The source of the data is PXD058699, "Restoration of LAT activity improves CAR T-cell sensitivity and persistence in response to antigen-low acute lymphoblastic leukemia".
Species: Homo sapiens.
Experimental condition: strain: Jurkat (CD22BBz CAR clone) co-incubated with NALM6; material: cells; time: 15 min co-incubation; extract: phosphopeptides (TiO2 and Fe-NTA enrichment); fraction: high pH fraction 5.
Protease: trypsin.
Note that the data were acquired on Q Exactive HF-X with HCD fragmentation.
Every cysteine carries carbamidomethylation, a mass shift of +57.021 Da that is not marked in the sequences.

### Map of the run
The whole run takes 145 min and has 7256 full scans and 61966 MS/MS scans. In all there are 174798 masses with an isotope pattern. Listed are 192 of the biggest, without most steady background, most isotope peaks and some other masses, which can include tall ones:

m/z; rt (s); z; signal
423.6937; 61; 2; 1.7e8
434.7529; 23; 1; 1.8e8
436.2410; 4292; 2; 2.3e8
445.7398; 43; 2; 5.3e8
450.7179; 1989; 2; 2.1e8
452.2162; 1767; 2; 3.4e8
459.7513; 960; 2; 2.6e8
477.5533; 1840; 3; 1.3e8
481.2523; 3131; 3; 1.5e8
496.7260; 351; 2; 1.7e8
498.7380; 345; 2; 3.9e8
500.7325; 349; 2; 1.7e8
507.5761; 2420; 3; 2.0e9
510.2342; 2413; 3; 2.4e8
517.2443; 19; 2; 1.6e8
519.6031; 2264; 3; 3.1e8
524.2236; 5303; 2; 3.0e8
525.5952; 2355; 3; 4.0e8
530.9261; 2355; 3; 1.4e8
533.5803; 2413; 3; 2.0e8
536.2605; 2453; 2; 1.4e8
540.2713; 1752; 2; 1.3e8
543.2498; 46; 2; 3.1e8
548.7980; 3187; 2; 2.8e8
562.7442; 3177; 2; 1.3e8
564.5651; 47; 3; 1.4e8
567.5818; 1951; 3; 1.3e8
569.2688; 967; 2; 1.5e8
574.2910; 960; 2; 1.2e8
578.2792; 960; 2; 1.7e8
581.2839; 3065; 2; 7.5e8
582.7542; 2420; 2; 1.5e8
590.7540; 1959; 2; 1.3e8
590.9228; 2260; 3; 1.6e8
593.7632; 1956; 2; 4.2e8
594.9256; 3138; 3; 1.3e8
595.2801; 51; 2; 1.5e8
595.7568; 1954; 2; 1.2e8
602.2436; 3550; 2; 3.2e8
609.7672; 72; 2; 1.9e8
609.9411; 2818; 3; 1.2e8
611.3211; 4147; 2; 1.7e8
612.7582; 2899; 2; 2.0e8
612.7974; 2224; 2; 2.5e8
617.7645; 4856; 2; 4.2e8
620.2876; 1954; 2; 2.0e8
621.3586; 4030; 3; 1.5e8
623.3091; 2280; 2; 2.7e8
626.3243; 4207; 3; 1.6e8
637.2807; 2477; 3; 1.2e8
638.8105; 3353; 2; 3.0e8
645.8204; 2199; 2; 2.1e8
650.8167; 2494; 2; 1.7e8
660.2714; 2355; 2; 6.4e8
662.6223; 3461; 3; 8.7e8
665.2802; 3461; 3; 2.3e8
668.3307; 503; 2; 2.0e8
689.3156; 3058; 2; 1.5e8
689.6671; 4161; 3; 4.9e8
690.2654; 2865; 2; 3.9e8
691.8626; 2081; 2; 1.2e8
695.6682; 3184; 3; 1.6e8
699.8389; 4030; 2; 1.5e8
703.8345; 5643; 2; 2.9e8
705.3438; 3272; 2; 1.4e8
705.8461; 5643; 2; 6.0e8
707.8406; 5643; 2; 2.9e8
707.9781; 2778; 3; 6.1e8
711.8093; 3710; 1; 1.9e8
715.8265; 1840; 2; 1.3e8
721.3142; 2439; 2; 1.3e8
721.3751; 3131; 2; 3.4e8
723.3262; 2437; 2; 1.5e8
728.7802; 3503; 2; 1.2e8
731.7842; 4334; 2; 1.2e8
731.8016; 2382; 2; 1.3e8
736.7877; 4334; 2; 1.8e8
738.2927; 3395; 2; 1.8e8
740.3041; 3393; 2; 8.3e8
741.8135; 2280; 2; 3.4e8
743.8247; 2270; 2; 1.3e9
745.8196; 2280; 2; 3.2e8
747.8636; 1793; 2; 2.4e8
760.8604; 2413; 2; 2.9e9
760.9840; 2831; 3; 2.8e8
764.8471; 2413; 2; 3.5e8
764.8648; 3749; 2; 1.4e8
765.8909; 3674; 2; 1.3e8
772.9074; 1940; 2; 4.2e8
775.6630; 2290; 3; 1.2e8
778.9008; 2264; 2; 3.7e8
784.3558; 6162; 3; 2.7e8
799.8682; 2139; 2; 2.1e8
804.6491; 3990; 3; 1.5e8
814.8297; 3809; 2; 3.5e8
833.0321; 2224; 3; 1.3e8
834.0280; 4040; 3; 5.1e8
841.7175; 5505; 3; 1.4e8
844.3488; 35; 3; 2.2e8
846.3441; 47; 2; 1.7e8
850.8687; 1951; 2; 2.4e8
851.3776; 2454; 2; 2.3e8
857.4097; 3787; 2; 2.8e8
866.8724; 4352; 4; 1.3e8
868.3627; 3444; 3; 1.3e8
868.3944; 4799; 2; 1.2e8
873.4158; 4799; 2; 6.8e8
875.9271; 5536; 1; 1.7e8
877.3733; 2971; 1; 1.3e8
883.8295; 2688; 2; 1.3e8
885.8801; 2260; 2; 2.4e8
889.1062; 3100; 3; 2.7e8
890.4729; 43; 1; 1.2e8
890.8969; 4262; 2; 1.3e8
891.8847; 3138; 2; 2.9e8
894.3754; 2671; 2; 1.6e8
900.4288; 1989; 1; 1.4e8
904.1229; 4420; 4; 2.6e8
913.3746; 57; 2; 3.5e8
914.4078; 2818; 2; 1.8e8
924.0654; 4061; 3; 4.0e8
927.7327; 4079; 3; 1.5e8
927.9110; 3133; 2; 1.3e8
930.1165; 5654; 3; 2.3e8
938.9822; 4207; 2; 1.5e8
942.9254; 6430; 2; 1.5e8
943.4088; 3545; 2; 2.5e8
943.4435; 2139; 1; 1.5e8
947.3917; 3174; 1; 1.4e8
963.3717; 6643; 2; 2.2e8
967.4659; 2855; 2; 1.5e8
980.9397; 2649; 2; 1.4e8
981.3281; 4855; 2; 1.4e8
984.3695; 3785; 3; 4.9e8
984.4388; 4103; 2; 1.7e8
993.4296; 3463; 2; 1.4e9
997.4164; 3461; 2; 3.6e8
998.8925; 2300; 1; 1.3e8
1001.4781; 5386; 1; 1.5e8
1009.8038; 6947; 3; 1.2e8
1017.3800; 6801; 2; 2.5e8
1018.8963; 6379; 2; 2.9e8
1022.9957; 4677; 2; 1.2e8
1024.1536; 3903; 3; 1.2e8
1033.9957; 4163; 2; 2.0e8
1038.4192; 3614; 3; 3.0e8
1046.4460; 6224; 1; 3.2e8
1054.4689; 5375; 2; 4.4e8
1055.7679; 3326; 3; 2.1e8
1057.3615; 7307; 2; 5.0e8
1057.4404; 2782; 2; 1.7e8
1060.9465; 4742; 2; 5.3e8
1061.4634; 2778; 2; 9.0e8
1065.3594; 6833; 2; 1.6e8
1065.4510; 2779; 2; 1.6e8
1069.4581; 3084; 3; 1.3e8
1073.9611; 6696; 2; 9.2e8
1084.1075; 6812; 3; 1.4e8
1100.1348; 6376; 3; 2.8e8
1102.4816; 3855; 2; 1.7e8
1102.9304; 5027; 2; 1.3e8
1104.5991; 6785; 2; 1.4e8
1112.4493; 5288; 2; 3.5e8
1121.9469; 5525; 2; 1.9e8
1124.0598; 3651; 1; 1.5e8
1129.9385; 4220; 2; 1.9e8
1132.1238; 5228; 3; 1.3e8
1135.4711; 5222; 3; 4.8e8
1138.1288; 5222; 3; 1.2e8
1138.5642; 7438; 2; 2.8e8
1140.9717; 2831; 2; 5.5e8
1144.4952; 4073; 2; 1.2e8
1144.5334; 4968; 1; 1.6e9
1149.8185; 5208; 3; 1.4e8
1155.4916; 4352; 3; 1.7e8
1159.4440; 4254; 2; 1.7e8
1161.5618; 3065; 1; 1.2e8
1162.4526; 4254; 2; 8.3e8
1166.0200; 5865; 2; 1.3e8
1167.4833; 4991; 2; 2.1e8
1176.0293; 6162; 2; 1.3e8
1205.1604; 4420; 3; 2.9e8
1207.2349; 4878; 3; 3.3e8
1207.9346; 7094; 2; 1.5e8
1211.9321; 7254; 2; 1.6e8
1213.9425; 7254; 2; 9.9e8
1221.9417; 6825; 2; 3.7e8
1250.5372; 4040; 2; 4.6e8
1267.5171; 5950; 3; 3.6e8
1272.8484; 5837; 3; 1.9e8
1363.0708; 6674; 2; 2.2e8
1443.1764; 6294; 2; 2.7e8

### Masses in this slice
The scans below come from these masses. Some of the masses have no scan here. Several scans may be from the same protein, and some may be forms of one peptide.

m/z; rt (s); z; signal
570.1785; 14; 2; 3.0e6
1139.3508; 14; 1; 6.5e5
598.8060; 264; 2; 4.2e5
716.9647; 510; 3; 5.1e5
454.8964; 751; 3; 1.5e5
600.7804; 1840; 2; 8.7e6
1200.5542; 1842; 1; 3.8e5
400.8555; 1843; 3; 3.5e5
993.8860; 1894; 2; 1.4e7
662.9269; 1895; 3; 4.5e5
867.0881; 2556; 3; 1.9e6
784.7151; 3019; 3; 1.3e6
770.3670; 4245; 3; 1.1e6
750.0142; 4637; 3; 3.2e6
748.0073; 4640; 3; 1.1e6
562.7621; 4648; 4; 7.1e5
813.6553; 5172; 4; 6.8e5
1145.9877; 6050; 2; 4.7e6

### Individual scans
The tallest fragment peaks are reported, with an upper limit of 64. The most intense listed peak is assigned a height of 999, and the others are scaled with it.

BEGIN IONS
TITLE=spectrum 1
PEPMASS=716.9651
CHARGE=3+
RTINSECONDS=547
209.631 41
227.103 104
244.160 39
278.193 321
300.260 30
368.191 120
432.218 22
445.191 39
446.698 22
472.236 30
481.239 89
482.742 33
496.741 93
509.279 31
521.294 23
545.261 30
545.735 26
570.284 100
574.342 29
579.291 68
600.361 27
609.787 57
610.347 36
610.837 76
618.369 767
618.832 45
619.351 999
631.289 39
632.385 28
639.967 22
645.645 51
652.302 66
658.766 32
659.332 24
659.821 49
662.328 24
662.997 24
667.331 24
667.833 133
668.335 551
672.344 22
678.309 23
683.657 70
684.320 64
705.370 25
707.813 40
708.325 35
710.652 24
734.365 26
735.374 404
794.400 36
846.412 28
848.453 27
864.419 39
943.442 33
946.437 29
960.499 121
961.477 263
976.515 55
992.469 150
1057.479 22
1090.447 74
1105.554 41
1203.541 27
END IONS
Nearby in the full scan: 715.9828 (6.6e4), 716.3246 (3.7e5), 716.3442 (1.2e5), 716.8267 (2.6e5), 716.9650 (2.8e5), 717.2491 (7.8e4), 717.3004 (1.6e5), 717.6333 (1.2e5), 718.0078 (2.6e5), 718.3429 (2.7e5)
Labelled peaks: 509.279 -> y4 | 735.374 -> y6 +PE | 368.191 -> y6(2+) | 864.419 -> y7 +E | 961.477 -> y8 +P | 481.239 -> y8(2+) | 446.698 -> b7(2+) | 846.412 -> y7-H2O | 472.236 -> y8-H2O(2+) | 794.400 -> b7-H3PO4 | 1090.447 -> b9-H3PO4
Top hit: R(+6.02)K(+4.03)AEDS(+79.97)DS(+79.97)EPEPEDNVR(+6.02) - 90%

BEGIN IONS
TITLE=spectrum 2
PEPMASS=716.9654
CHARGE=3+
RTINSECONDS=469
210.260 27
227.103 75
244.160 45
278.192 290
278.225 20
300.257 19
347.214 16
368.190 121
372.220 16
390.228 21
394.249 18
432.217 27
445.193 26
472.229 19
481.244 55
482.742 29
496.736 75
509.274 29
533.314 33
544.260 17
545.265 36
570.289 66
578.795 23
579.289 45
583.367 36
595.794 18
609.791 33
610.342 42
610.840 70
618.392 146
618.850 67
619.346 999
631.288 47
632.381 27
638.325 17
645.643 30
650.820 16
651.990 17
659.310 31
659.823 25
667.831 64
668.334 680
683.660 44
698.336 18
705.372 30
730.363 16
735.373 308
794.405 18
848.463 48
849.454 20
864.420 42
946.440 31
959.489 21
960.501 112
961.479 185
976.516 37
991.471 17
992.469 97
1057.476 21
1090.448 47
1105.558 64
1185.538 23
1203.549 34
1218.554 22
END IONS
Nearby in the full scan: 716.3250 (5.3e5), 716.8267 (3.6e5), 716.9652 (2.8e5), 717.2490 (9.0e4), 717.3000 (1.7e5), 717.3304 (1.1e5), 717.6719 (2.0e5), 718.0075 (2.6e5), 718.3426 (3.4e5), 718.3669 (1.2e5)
Same precursor as scan 1. The peaks in common include scan 1's y4, y6, y6(2+), y7, y8 and y8(2+).
Labelled peaks: 394.249 -> y3 +NVR(+6.02) | 509.274 -> y4 +D | 638.325 -> y5 +E | 735.373 -> y6 +P | 368.190 -> y6(2+) | 864.420 -> y7 +E | 961.479 -> y8 +P | 481.244 -> y8(2+) | 472.229 -> y8-H2O(2+) | 278.225 -> b2-NH3 | 794.405 -> b7-H3PO4 | 1090.448 -> b9-H3PO4
Top hit: R(+6.02)K(+4.03)AEDS(+79.97)DS(+79.97)EPEPEDNVR(+6.02) - 90%

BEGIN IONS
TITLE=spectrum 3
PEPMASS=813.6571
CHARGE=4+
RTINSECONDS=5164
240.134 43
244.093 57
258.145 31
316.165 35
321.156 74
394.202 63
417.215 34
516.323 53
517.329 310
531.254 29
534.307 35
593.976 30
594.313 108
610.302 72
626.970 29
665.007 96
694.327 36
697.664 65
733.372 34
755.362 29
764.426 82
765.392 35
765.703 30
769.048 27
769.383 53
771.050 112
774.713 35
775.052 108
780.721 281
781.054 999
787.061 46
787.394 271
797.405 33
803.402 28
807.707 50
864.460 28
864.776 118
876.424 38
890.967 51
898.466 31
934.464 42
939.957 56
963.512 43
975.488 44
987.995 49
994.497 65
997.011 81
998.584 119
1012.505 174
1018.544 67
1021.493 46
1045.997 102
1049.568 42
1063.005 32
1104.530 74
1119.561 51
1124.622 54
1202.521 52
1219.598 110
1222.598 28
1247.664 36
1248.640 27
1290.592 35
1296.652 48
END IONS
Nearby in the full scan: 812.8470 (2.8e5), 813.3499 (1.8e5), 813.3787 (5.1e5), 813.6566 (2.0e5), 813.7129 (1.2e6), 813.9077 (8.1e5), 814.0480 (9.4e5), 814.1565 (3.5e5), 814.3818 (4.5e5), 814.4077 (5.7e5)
Labelled peaks: 240.134 -> y4(2+) | 864.460 -> y8 | 1018.544 -> y10 +PG | 1012.505 -> y19(2+) | 1063.005 -> y20(2+) +T | 1119.561 -> y21(2+) +L | 803.402 -> y23(3+) +GI | 1296.652 -> y25(2+) +PS | 864.776 -> y25(3+) | 898.466 -> y26(3+) +T | 244.093 -> b2 +DQ | 963.512 -> y19-H3PO4(2+) | 1247.664 -> y25-H3PO4(2+)
Top hit: DQPAFTPSGILTPHALGSR(+6.02)NS(+79.97)PGSQVASNPR(+6.02) - 45%; else DQPAFTPSGILTPHALGS(+79.97)R(+6.02)NSPGSQVASNPR(+6.02) - 10%
Localization is not certain.

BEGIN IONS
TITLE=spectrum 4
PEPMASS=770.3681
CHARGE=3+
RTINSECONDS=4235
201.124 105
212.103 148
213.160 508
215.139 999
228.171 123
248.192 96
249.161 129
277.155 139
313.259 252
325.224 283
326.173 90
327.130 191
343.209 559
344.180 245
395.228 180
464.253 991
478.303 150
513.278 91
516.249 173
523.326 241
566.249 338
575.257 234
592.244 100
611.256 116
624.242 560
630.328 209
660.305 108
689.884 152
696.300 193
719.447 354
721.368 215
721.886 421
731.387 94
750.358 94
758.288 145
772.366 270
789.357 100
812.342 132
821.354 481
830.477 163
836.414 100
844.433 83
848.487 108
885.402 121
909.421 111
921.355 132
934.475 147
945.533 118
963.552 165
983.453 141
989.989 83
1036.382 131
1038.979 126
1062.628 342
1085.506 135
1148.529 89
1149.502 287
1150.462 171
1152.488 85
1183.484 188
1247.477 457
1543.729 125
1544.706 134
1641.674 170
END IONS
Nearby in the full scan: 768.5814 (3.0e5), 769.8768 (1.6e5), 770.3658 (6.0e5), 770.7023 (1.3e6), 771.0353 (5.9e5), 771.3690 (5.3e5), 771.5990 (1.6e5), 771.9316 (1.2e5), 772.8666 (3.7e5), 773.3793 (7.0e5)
Labelled peaks: 343.209 -> y3 +PAR | 611.256 -> y5 +TS(+79.97) | 758.288 -> y6 +M(+15.99) | 921.355 -> y7 +Y | 1036.382 -> y8 +D | 1247.477 -> y10 +PN | 624.242 -> y10(2+) | 821.354 -> y14(2+) | 885.402 -> y15(2+) +K | 983.453 -> y17(2+) +PV | 215.139 -> b2 +TL | 344.180 -> b3 +E | 963.552 -> b9 | 1062.628 -> b10 +V | 513.278 -> y5-H3PO4 | 1149.502 -> y10-H3PO4 | 1183.484 -> y10-CH4SO | 575.257 -> y10-H3PO4(2+) | 592.244 -> y10-CH4SO(2+) | 1543.729 -> y14-H3PO4 | 772.366 -> y14-H3PO4(2+) | 789.357 -> y14-CH4SO(2+) | 812.342 -> y14-H2O(2+) | 836.414 -> y15-H3PO4(2+) | 934.475 -> y17-H3PO4(2+) | 1038.979 -> y18-H2O(2+) | 326.173 -> b3-H2O | 945.533 -> b9-H2O | 201.124 -> internal-TV | 212.103 -> internal-PN | 228.171 -> internal-VK | 325.224 -> internal-PVK | 327.130 -> internal-PND | 395.228 -> internal-PPTV
Top hit: TLEPVKPPTVPNDYM(+15.99)TS(+79.97)PAR - 90%; else TLEPVKPPTVPNDYM(+15.99)T(+79.97)SPAR - 5%
Localization is not certain.

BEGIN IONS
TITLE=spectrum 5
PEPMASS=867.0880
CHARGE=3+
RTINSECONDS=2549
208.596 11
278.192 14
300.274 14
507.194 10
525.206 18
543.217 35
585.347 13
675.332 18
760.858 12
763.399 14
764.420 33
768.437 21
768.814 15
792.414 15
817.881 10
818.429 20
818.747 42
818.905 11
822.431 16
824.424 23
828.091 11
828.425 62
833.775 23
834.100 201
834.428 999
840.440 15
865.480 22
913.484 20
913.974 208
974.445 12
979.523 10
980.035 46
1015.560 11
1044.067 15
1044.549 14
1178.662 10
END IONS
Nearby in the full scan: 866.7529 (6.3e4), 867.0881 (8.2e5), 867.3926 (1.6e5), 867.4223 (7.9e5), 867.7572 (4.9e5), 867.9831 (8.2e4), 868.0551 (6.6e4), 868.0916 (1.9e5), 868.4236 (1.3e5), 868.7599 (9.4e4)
Labelled peaks: 768.437 -> y7 | 865.480 -> y8 +P | 585.347 -> y11(2+) +AAR(+6.02) | 764.420 -> y15(2+) | 913.974 -> y18(2+) +PSD | 980.035 -> y19(2+) +K(+4.03) | 1015.560 -> y20(2+) +A | 1044.067 -> y21(2+) +G | 543.217 -> b8-H3PO4 | 675.332 -> b9-H3PO4 | 974.445 -> b12-H3PO4 | 818.905 -> b19-H3PO4(2+) | 834.428 -> precursor-H3PO4(3+)
Top hit: GSS(+79.97)GGSGAK(+4.03)PSDAASEAAR(+6.02)PATSTLNR(+6.02) - 35%; else GS(+79.97)SGGSGAK(+4.03)PSDAASEAAR(+6.02)PATSTLNR(+6.02) - 35%; else GSSGGS(+79.97)GAK(+4.03)PSDAASEAAR(+6.02)PATSTLNR(+6.02) - 20%
Localization is not certain.

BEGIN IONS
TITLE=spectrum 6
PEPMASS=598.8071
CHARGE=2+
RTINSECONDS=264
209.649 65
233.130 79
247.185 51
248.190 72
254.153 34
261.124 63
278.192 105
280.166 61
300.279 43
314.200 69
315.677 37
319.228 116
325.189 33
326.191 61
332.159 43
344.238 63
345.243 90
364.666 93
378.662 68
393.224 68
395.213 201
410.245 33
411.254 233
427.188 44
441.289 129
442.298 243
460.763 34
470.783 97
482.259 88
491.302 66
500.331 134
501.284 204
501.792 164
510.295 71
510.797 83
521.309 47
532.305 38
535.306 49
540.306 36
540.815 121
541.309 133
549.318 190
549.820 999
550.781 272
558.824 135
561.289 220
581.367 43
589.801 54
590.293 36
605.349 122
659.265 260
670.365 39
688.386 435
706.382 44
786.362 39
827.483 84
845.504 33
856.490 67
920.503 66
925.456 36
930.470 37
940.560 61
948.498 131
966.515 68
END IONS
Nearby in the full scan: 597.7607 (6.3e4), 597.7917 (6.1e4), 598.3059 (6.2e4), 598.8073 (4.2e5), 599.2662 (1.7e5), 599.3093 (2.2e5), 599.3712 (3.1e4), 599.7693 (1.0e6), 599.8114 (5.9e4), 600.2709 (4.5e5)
Labelled peaks: 314.200 -> y2 +YK(+4.03) | 411.254 -> y3 +P | 925.456 -> y7 | 491.302 -> b5 | 605.349 -> b6 +N | 786.362 -> b7 +T(+79.97) | 827.483 -> y7-H3PO4 | 940.560 -> y8-H3PO4 | 470.783 -> y8-H3PO4(2+) | 521.309 -> y9-H3PO4(2+) | 561.289 -> y9-H2O(2+) | 254.153 -> b3-H2O | 688.386 -> b7-H3PO4 | 393.224 -> b8-H3PO4(2+) | 948.498 -> b9-H3PO4 | 549.820 -> precursor-H3PO4(2+) | 589.801 -> precursor-H2O(2+) | 590.293 -> precursor-NH3(2+) | 233.130 -> internal-PY-CO | 261.124 -> internal-PY
Top hit: GTLGR(+6.02)NT(+79.97)PYK(+4.03) - 99%

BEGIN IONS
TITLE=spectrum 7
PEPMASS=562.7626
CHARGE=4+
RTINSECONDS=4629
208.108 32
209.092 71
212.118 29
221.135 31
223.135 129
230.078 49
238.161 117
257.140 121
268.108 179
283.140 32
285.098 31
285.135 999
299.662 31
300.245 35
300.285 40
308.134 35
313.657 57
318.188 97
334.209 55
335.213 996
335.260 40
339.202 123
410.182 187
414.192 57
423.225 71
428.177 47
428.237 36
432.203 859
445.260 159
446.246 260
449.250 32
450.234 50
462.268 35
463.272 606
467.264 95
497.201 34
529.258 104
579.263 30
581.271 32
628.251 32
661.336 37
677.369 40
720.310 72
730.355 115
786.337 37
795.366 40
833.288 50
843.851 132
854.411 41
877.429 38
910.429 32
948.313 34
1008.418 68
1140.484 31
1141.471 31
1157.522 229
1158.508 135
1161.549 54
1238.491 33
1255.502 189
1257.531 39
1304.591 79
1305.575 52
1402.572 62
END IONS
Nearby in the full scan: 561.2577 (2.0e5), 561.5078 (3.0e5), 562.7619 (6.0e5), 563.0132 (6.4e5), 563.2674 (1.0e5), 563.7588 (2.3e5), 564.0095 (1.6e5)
Labelled peaks: 238.161 -> y2 +GR(+6.02) | 335.213 -> y3 +P | 463.272 -> y4 +Q | 677.369 -> y6 +DV | 285.135 -> b2 +FH | 432.203 -> b3 +F | 529.258 -> b4 +P | 313.657 -> b5(2+) +P | 786.337 -> b13(2+) | 843.851 -> b14(2+) +D | 221.135 -> y2-NH3 | 318.188 -> y3-NH3 | 445.260 -> y4-H2O | 446.246 -> y4-NH3 | 414.192 -> b3-H2O | 1161.549 -> b10-H3PO4 | 720.310 -> b12-H2O(2+) | 257.140 -> a2 | 230.078 -> internal-ND | 283.140 -> internal-QPG | 423.225 -> internal-PPLD | 428.177 -> internal-PTND
Top hit: FHFPPLDTHS(+79.97)PTNDVQPGR(+6.02) - 80%; else FHFPPLDT(+79.97)HSPTNDVQPGR(+6.02) - 10%; else FHFPPLDTHSPT(+79.97)NDVQPGR(+6.02) - 10%
Localization is not certain.

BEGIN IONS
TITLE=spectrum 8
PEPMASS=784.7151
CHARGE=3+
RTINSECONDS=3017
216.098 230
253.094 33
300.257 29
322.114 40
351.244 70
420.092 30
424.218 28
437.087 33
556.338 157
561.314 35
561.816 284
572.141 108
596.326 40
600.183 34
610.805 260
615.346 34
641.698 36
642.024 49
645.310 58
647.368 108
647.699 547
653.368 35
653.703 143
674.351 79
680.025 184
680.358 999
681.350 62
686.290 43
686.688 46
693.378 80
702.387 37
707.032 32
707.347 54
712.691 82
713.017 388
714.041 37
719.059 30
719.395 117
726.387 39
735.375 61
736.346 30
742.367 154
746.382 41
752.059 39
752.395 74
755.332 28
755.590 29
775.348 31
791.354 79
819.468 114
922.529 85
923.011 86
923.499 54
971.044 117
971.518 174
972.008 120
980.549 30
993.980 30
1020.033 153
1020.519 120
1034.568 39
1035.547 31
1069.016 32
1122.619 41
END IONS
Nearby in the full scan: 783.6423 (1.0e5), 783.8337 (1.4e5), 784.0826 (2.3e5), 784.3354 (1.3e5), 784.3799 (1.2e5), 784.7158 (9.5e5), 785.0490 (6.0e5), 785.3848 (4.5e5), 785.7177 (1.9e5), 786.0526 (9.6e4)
Labelled peaks: 351.244 -> y3 +LGR(+6.02) | 610.805 -> y11(2+) | 791.354 -> y14(2+) +PPS(+79.97) | 1069.016 -> y19(2+) | 713.017 -> y19(3+) | 216.098 -> b2 +TN | 1122.619 -> y11-H3PO4 | 561.816 -> y11-H3PO4(2+) | 645.310 -> y12-H3PO4(2+) | 742.367 -> y14-H3PO4(2+) | 971.518 -> y18-H3PO4(2+) | 1020.033 -> y19-H3PO4(2+) | 1034.568 -> b10-H3PO4 | 680.358 -> b13-H3PO4(2+) | 752.059 -> precursor-H3PO4(3+) | 424.218 -> internal-PPTQ | 556.338 -> internal-PPTQK(+4.03) | 752.395 -> precursor-H3PO4(3+) iso1
Top hit: TNPPTQK(+4.03)PPS(+79.97)PPMS(+79.97)GR(+6.02)GTLGR(+6.02) - 50%; else TNPPTQK(+4.03)PPS(+79.97)PPMSGR(+6.02)GT(+79.97)LGR(+6.02) - 35%
Localization is not certain.

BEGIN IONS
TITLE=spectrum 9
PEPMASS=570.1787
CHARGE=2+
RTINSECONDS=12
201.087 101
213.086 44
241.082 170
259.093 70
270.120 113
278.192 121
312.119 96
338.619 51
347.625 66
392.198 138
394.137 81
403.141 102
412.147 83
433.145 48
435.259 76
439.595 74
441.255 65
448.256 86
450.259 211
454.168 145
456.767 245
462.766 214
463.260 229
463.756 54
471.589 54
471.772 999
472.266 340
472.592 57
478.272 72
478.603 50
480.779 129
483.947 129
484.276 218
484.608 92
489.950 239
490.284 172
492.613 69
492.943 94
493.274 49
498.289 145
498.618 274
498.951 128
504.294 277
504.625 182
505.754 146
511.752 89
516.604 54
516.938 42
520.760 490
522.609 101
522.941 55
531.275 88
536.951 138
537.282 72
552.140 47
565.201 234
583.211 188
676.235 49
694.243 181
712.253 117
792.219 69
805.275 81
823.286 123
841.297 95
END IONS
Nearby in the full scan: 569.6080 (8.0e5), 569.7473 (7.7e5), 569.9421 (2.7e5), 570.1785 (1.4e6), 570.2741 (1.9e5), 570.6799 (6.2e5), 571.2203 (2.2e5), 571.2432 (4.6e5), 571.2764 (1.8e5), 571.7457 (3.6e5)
Labelled peaks: 270.120 -> y2 +HN | 552.140 -> y4 +S(+79.97)D | 201.087 -> b2 +EA | 454.168 -> y4-H3PO4 | 583.211 -> y5-H3PO4 | 712.253 -> y6-H3PO4 | 792.219 -> y6-H2O | 841.297 -> y7-H3PO4 | 312.119 -> b3-H2O
Top hit: EAEEES(+79.97)DHN - 90%

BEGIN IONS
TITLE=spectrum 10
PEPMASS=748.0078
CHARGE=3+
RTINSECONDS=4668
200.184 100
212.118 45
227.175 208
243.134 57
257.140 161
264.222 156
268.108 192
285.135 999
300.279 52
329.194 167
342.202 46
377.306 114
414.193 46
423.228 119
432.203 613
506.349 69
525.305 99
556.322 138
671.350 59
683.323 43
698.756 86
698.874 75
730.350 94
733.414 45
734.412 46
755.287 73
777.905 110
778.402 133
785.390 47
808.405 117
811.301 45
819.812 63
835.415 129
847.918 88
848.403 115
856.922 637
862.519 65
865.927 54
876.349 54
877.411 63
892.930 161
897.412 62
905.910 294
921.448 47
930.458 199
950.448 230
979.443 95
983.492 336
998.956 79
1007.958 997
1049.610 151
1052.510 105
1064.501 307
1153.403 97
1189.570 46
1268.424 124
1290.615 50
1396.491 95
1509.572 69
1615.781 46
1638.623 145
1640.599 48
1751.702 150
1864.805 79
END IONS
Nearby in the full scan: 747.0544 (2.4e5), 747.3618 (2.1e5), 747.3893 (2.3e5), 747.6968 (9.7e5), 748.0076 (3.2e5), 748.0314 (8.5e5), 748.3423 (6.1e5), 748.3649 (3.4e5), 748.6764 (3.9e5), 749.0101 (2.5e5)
Labelled peaks: 329.194 -> y3 +PGR | 556.322 -> y5 +VQ | 671.350 -> y6 +D | 785.390 -> y7 +N | 983.492 -> y9 +PT | 905.910 -> y16(2+) | 979.443 -> y17(2+) +F | 285.135 -> b2 +FH | 432.203 -> b3 +F | 1052.510 -> y10-H3PO4 | 1189.570 -> y11-H3PO4 | 1290.615 -> y12-H3PO4 | 1615.781 -> y15-H3PO4 | 856.922 -> y16-H3PO4(2+) | 930.458 -> y17-H3PO4(2+) | 414.193 -> b3-H2O | 257.140 -> a2
Top hit: FHFPPLDTHS(+79.97)PTNDVQPGR - 98%

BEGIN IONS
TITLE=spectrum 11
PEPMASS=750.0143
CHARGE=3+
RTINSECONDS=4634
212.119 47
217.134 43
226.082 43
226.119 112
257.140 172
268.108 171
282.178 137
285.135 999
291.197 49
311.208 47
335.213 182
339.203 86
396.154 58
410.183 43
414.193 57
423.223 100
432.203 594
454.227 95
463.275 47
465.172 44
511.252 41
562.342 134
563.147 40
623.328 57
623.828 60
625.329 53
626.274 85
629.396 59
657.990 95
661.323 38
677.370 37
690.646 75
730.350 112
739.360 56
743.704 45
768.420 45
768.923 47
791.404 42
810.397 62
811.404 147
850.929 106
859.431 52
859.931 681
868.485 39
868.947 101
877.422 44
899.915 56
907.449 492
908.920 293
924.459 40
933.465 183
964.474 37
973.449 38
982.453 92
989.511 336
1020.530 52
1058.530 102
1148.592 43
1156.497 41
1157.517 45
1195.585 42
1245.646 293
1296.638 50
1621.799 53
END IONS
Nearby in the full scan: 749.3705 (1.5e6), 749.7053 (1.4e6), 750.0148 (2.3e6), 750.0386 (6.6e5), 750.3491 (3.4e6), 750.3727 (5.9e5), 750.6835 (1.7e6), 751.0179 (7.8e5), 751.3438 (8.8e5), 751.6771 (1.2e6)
Against scan 10, this peptide measures about 6.02 Da heavier. The peaks in common include scan 10's b2 and b3. Moved by the same mass: scan 10's y3 to 335.213, y5 to 562.342, y6 to 677.370, y7 to 791.404, y9 to 989.511.
Labelled peaks: 335.213 -> y3 +PGR(+6.02) | 463.275 -> y4 +Q | 562.342 -> y5 +V | 677.370 -> y6 +D | 791.404 -> y7 +N | 989.511 -> y9 +PT | 908.920 -> y16(2+) | 982.453 -> y17(2+) +F | 285.135 -> b2 +FH | 432.203 -> b3 +F | 1058.530 -> y10-H3PO4 | 1195.585 -> y11-H3PO4 | 1296.638 -> y12-H3PO4 | 1621.799 -> y15-H3PO4 | 811.404 -> y15-H3PO4(2+) | 859.931 -> y16-H3PO4(2+) | 899.915 -> y16-H2O(2+) | 933.465 -> y17-H3PO4(2+) | 973.449 -> y17-H2O(2+) | 414.193 -> b3-H2O | 257.140 -> a2 | 226.119 -> internal-QP | 423.223 -> internal-PPLD
Top hit: FHFPPLDTHS(+79.97)PTNDVQPGR(+6.02) - 98%

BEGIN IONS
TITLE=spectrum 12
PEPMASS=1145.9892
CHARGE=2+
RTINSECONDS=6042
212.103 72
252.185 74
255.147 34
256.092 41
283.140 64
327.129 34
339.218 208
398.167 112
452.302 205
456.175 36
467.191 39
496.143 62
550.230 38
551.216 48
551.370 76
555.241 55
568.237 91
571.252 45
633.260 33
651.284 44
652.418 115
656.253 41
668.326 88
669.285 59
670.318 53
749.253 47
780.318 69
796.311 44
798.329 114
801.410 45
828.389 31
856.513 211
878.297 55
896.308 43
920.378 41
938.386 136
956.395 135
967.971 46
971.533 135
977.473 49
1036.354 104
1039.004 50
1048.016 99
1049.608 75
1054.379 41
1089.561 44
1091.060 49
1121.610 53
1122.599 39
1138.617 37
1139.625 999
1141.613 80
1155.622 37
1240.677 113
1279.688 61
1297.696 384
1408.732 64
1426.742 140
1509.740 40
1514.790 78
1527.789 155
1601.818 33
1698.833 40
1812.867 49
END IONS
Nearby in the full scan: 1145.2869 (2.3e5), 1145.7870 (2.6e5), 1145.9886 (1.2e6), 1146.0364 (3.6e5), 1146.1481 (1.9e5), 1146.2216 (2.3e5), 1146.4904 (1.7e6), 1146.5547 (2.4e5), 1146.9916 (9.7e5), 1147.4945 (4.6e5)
Labelled peaks: 252.185 -> y2 +TK(+4.03) | 339.218 -> y3 +S | 452.302 -> y4 +L | 551.370 -> y5 +V | 652.418 -> y6 +T | 856.513 -> y8 +GF | 971.533 -> y9 +D | 1139.625 -> y11 +PA | 1240.677 -> y12 +T | 1297.696 -> y13 +G | 1426.742 -> y14 +E | 1527.789 -> y15 +T | 496.143 -> b5 | 1121.610 -> y11-H2O | 1122.599 -> y11-NH3 | 1279.688 -> y13-H2O | 1408.732 -> y14-H2O | 1812.867 -> y18-H3PO4 | 212.103 -> b3-H3PO4 | 283.140 -> b4-H3PO4 | 398.167 -> b5-H3PO4 | 896.308 -> b9-H3PO4 | 1054.379 -> b11-H3PO4
Top hit: AAS(+79.97)ADS(+79.97)TTEGTPADGFTVLSTK(+4.03) - 80%; else AAS(+79.97)ADST(+79.97)TEGTPADGFTVLSTK(+4.03) - 15%
Localization is not certain.

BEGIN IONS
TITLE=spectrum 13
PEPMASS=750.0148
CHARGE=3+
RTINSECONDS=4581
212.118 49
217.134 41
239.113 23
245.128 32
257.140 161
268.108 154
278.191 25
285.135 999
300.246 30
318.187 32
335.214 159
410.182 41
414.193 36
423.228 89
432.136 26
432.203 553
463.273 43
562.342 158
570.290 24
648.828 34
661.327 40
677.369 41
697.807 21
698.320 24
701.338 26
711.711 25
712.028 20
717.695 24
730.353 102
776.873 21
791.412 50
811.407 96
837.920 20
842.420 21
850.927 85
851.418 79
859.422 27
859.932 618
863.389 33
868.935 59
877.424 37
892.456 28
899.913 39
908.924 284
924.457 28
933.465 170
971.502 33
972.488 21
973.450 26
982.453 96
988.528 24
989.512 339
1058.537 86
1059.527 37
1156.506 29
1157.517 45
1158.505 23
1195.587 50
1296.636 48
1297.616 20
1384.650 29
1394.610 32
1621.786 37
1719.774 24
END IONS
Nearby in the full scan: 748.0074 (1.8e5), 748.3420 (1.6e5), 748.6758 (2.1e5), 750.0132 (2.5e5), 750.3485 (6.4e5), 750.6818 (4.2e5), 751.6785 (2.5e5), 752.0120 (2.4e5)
Same precursor as scan 11. Shared peaks include scan 11's y3, y4, y5, y6, y7, y9, y16(2+) and y17(2+).
Labelled peaks: 335.214 -> y3 +PGR(+6.02) | 463.273 -> y4 +Q | 562.342 -> y5 +V | 677.369 -> y6 +D | 791.412 -> y7 +N | 892.456 -> y8 +T | 989.512 -> y9 +P | 1156.506 -> y10 +S(+79.97) | 1394.610 -> y12 +TH | 697.807 -> y12(2+) | 1719.774 -> y15 +PLD | 908.924 -> y16(2+) +P | 982.453 -> y17(2+) +F | 285.135 -> b2 +FH | 432.203 -> b3 +F | 318.187 -> y3-NH3 | 971.502 -> y9-H2O | 972.488 -> y9-NH3 | 1058.537 -> y10-H3PO4 | 1195.587 -> y11-H3PO4 | 1296.636 -> y12-H3PO4 | 648.828 -> y12-H3PO4(2+) | 811.407 -> y15-H3PO4(2+) | 859.932 -> y16-H3PO4(2+) | 899.913 -> y16-H2O(2+) | 933.465 -> y17-H3PO4(2+) | 973.450 -> y17-H2O(2+) | 414.193 -> b3-H2O | 257.140 -> a2 | 217.134 -> internal-FP-CO | 239.113 -> internal-TH | 245.128 -> internal-FP | 661.327 -> internal-PPLDTH
Top hit: FHFPPLDTHS(+79.97)PTNDVQPGR(+6.02) - 99%

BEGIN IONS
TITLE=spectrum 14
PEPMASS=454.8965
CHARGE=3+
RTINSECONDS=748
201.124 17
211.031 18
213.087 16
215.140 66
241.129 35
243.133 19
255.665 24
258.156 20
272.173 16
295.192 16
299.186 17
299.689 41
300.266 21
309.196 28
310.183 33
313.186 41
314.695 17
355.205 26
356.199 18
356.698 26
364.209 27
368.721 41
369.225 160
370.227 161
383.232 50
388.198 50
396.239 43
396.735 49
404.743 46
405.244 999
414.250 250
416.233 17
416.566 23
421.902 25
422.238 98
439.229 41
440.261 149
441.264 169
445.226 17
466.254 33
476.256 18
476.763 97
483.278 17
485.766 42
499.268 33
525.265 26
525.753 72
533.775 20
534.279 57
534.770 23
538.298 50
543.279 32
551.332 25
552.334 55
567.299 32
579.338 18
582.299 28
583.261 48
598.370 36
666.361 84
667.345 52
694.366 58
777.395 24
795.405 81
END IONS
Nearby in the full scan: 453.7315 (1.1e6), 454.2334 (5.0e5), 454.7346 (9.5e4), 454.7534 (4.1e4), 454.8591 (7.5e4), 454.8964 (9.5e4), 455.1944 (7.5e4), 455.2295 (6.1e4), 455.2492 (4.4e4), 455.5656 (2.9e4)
Labelled peaks: 310.183 -> y2 +ER(+6.02) | 439.229 -> y3 +E | 538.298 -> y4 +V | 667.345 -> y5 +E | 466.254 -> b4-H3PO4 | 598.370 -> b5-H3PO4 | 299.689 -> b5-H3PO4(2+) | 364.209 -> b6-H3PO4(2+) | 583.261 -> b9-NH3(2+) | 422.238 -> precursor-H3PO4(3+)
Top hit: R(+6.02)SFS(+79.97)K(+4.03)EVEER(+6.02) - 65%; else R(+6.02)S(+79.97)FSK(+4.03)EVEER(+6.02) - 15%
Localization is not certain.

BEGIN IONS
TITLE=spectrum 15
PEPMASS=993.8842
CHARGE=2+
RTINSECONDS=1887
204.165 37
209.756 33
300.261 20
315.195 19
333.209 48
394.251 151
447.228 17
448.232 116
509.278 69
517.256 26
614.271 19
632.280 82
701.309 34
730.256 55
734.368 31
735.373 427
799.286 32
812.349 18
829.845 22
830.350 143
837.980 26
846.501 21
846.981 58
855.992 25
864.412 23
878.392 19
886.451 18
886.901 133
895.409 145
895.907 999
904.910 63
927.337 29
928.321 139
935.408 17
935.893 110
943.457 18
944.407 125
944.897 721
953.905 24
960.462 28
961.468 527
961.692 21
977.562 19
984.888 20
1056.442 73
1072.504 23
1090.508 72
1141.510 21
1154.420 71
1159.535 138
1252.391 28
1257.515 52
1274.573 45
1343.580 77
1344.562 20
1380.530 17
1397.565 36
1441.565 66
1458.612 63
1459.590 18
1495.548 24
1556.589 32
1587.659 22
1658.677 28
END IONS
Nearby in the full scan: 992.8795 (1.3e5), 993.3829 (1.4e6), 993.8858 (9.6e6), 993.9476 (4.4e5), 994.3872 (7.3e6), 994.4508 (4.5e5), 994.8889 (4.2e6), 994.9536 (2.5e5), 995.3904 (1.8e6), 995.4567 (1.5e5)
Relative to scan 1, the neutral mass is about 162.12 Da lighter. Recurring here: scan 1's y4, y6, y7 and y8.
Labelled peaks: 394.251 -> y3 +NVR(+6.02) | 509.278 -> y4 +D | 735.373 -> y6 +PE | 864.412 -> y7 +E | 961.468 -> y8 +P | 1090.508 -> y9 +E | 1257.515 -> y10 +S(+79.97) | 204.165 -> b2 +K(+4.03)A | 333.209 -> b3 +E | 448.232 -> b4 +D | 730.256 -> b6 +S(+79.97)D | 1252.391 -> b10 | 943.457 -> y8-H2O | 1072.504 -> y9-H2O | 1159.535 -> y10-H3PO4 | 1274.573 -> y11-H3PO4 | 1441.565 -> y12-H3PO4 | 1556.589 -> y13-H3PO4 | 315.195 -> b3-H2O | 517.256 -> b5-H3PO4 | 632.280 -> b6-H3PO4 | 799.286 -> b7-H3PO4 | 928.321 -> b8-H3PO4 | 1154.420 -> b10-H3PO4 | 1380.530 -> b12-H3PO4 | 1495.548 -> b13-H3PO4 | 944.897 -> precursor-H3PO4(2+) | 984.888 -> precursor-H2O(2+)
Top hit: K(+4.03)AEDS(+79.97)DS(+79.97)EPEPEDNVR(+6.02) - 99%

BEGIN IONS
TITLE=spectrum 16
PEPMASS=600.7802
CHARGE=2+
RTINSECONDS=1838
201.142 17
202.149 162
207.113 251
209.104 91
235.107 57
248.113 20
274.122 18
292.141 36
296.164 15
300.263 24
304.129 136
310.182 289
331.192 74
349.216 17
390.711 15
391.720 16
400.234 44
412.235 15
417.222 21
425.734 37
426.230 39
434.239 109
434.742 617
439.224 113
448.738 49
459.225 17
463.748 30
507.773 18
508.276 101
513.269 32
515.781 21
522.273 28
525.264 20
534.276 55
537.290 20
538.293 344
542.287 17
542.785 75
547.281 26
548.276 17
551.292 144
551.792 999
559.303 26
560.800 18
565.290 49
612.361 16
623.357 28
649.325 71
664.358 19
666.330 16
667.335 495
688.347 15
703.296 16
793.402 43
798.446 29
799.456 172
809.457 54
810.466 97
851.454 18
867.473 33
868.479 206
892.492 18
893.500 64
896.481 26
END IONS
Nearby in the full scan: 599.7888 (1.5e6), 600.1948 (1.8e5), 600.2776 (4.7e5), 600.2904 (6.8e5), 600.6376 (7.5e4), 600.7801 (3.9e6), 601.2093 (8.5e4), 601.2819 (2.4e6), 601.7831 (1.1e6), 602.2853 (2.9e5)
Labelled peaks: 310.182 -> y2 +ER(+6.02) | 439.224 -> y3 +E | 538.293 -> y4 +V | 667.335 -> y5 +E | 799.456 -> y6 +K(+4.03) | 400.234 -> y6(2+) | 235.107 -> b2 +SF | 649.325 -> y5-H2O | 391.720 -> y6-NH3(2+) | 868.479 -> y7-H3PO4 | 434.742 -> y7-H3PO4(2+) | 508.276 -> y8-H3PO4(2+) | 304.129 -> b3-H3PO4 | 565.290 -> b5-H3PO4 | 664.358 -> b6-H3PO4 | 793.402 -> b7-H3PO4 | 207.113 -> a2 | 551.792 -> precursor-H3PO4(2+)
Top hit: SFS(+79.97)K(+4.03)EVEER(+6.02) - 99%

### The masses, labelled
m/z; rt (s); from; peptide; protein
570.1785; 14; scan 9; EAEEES(+79.97)DHN; EIF4G1
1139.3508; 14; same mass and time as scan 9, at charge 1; EAEEES(+79.97)DHN; EIF4G1
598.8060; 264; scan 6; GTLGR(+6.02)NT(+79.97)PYK(+4.03); ABI1
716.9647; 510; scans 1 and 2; R(+6.02)K(+4.03)AEDS(+79.97)DS(+79.97)EPEPEDNVR(+6.02); XRN2
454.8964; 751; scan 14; R(+6.02)SFS(+79.97)K(+4.03)EVEER(+6.02) (uncertain); EIF4G1, if the peptide is right
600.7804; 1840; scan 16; SFS(+79.97)K(+4.03)EVEER(+6.02); EIF4G1
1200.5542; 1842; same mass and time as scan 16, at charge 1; SFS(+79.97)K(+4.03)EVEER(+6.02); EIF4G1
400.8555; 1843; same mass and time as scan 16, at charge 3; SFS(+79.97)K(+4.03)EVEER(+6.02); EIF4G1
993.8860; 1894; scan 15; K(+4.03)AEDS(+79.97)DS(+79.97)EPEPEDNVR(+6.02); XRN2
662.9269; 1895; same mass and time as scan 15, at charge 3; K(+4.03)AEDS(+79.97)DS(+79.97)EPEPEDNVR(+6.02); XRN2
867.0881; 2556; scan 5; GSS(+79.97)GGSGAK(+4.03)PSDAASEAAR(+6.02)PATSTLNR(+6.02) (site uncertain); EIF4G1
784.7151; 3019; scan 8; TNPPTQK(+4.03)PPS(+79.97)PPMS(+79.97)GR(+6.02)GTLGR(+6.02) (site uncertain); ABI1
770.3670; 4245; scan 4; TLEPVKPPTVPNDYM(+15.99)TS(+79.97)PAR (site uncertain); ABI1
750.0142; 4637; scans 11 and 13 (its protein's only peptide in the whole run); FHFPPLDTHS(+79.97)PTNDVQPGR(+6.02); ETV3 (rests on one peptide)
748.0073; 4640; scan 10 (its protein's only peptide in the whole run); FHFPPLDTHS(+79.97)PTNDVQPGR; ETV3 (rests on one peptide)
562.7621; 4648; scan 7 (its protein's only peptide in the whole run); FHFPPLDTHS(+79.97)PTNDVQPGR(+6.02) (site uncertain); ETV3 (rests on one peptide)
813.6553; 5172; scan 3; DQPAFTPSGILTPHALGSR(+6.02)NS(+79.97)PGSQVASNPR(+6.02) (only a guess); XRN2, if the peptide is right
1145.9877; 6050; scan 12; AAS(+79.97)ADS(+79.97)TTEGTPADGFTVLSTK(+4.03) (site uncertain); MACROH2A1

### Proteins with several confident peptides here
- Scans 1, 2 and 15: 2 peptides of 5'-3' exoribonuclease 2 (XRN2, Q9H0D6). These scans cover residues 494-510 of its 950 residues. Scan 3 may belong here too.
- Scans 4, 6 and 8: 3 peptides of Abl interactor 1 (ABI1, Q8IZP0). These scans cover residues 174-219 of its 508 residues.
- Scans 5, 9 and 16: 3 peptides of Eukaryotic translation initiation factor 4 gamma 1 (EIF4G1, Q04637). These scans cover residues 1096-1122, 1185-1193 and 1591-1599 of its 1599 residues. Scan 14 may belong here too.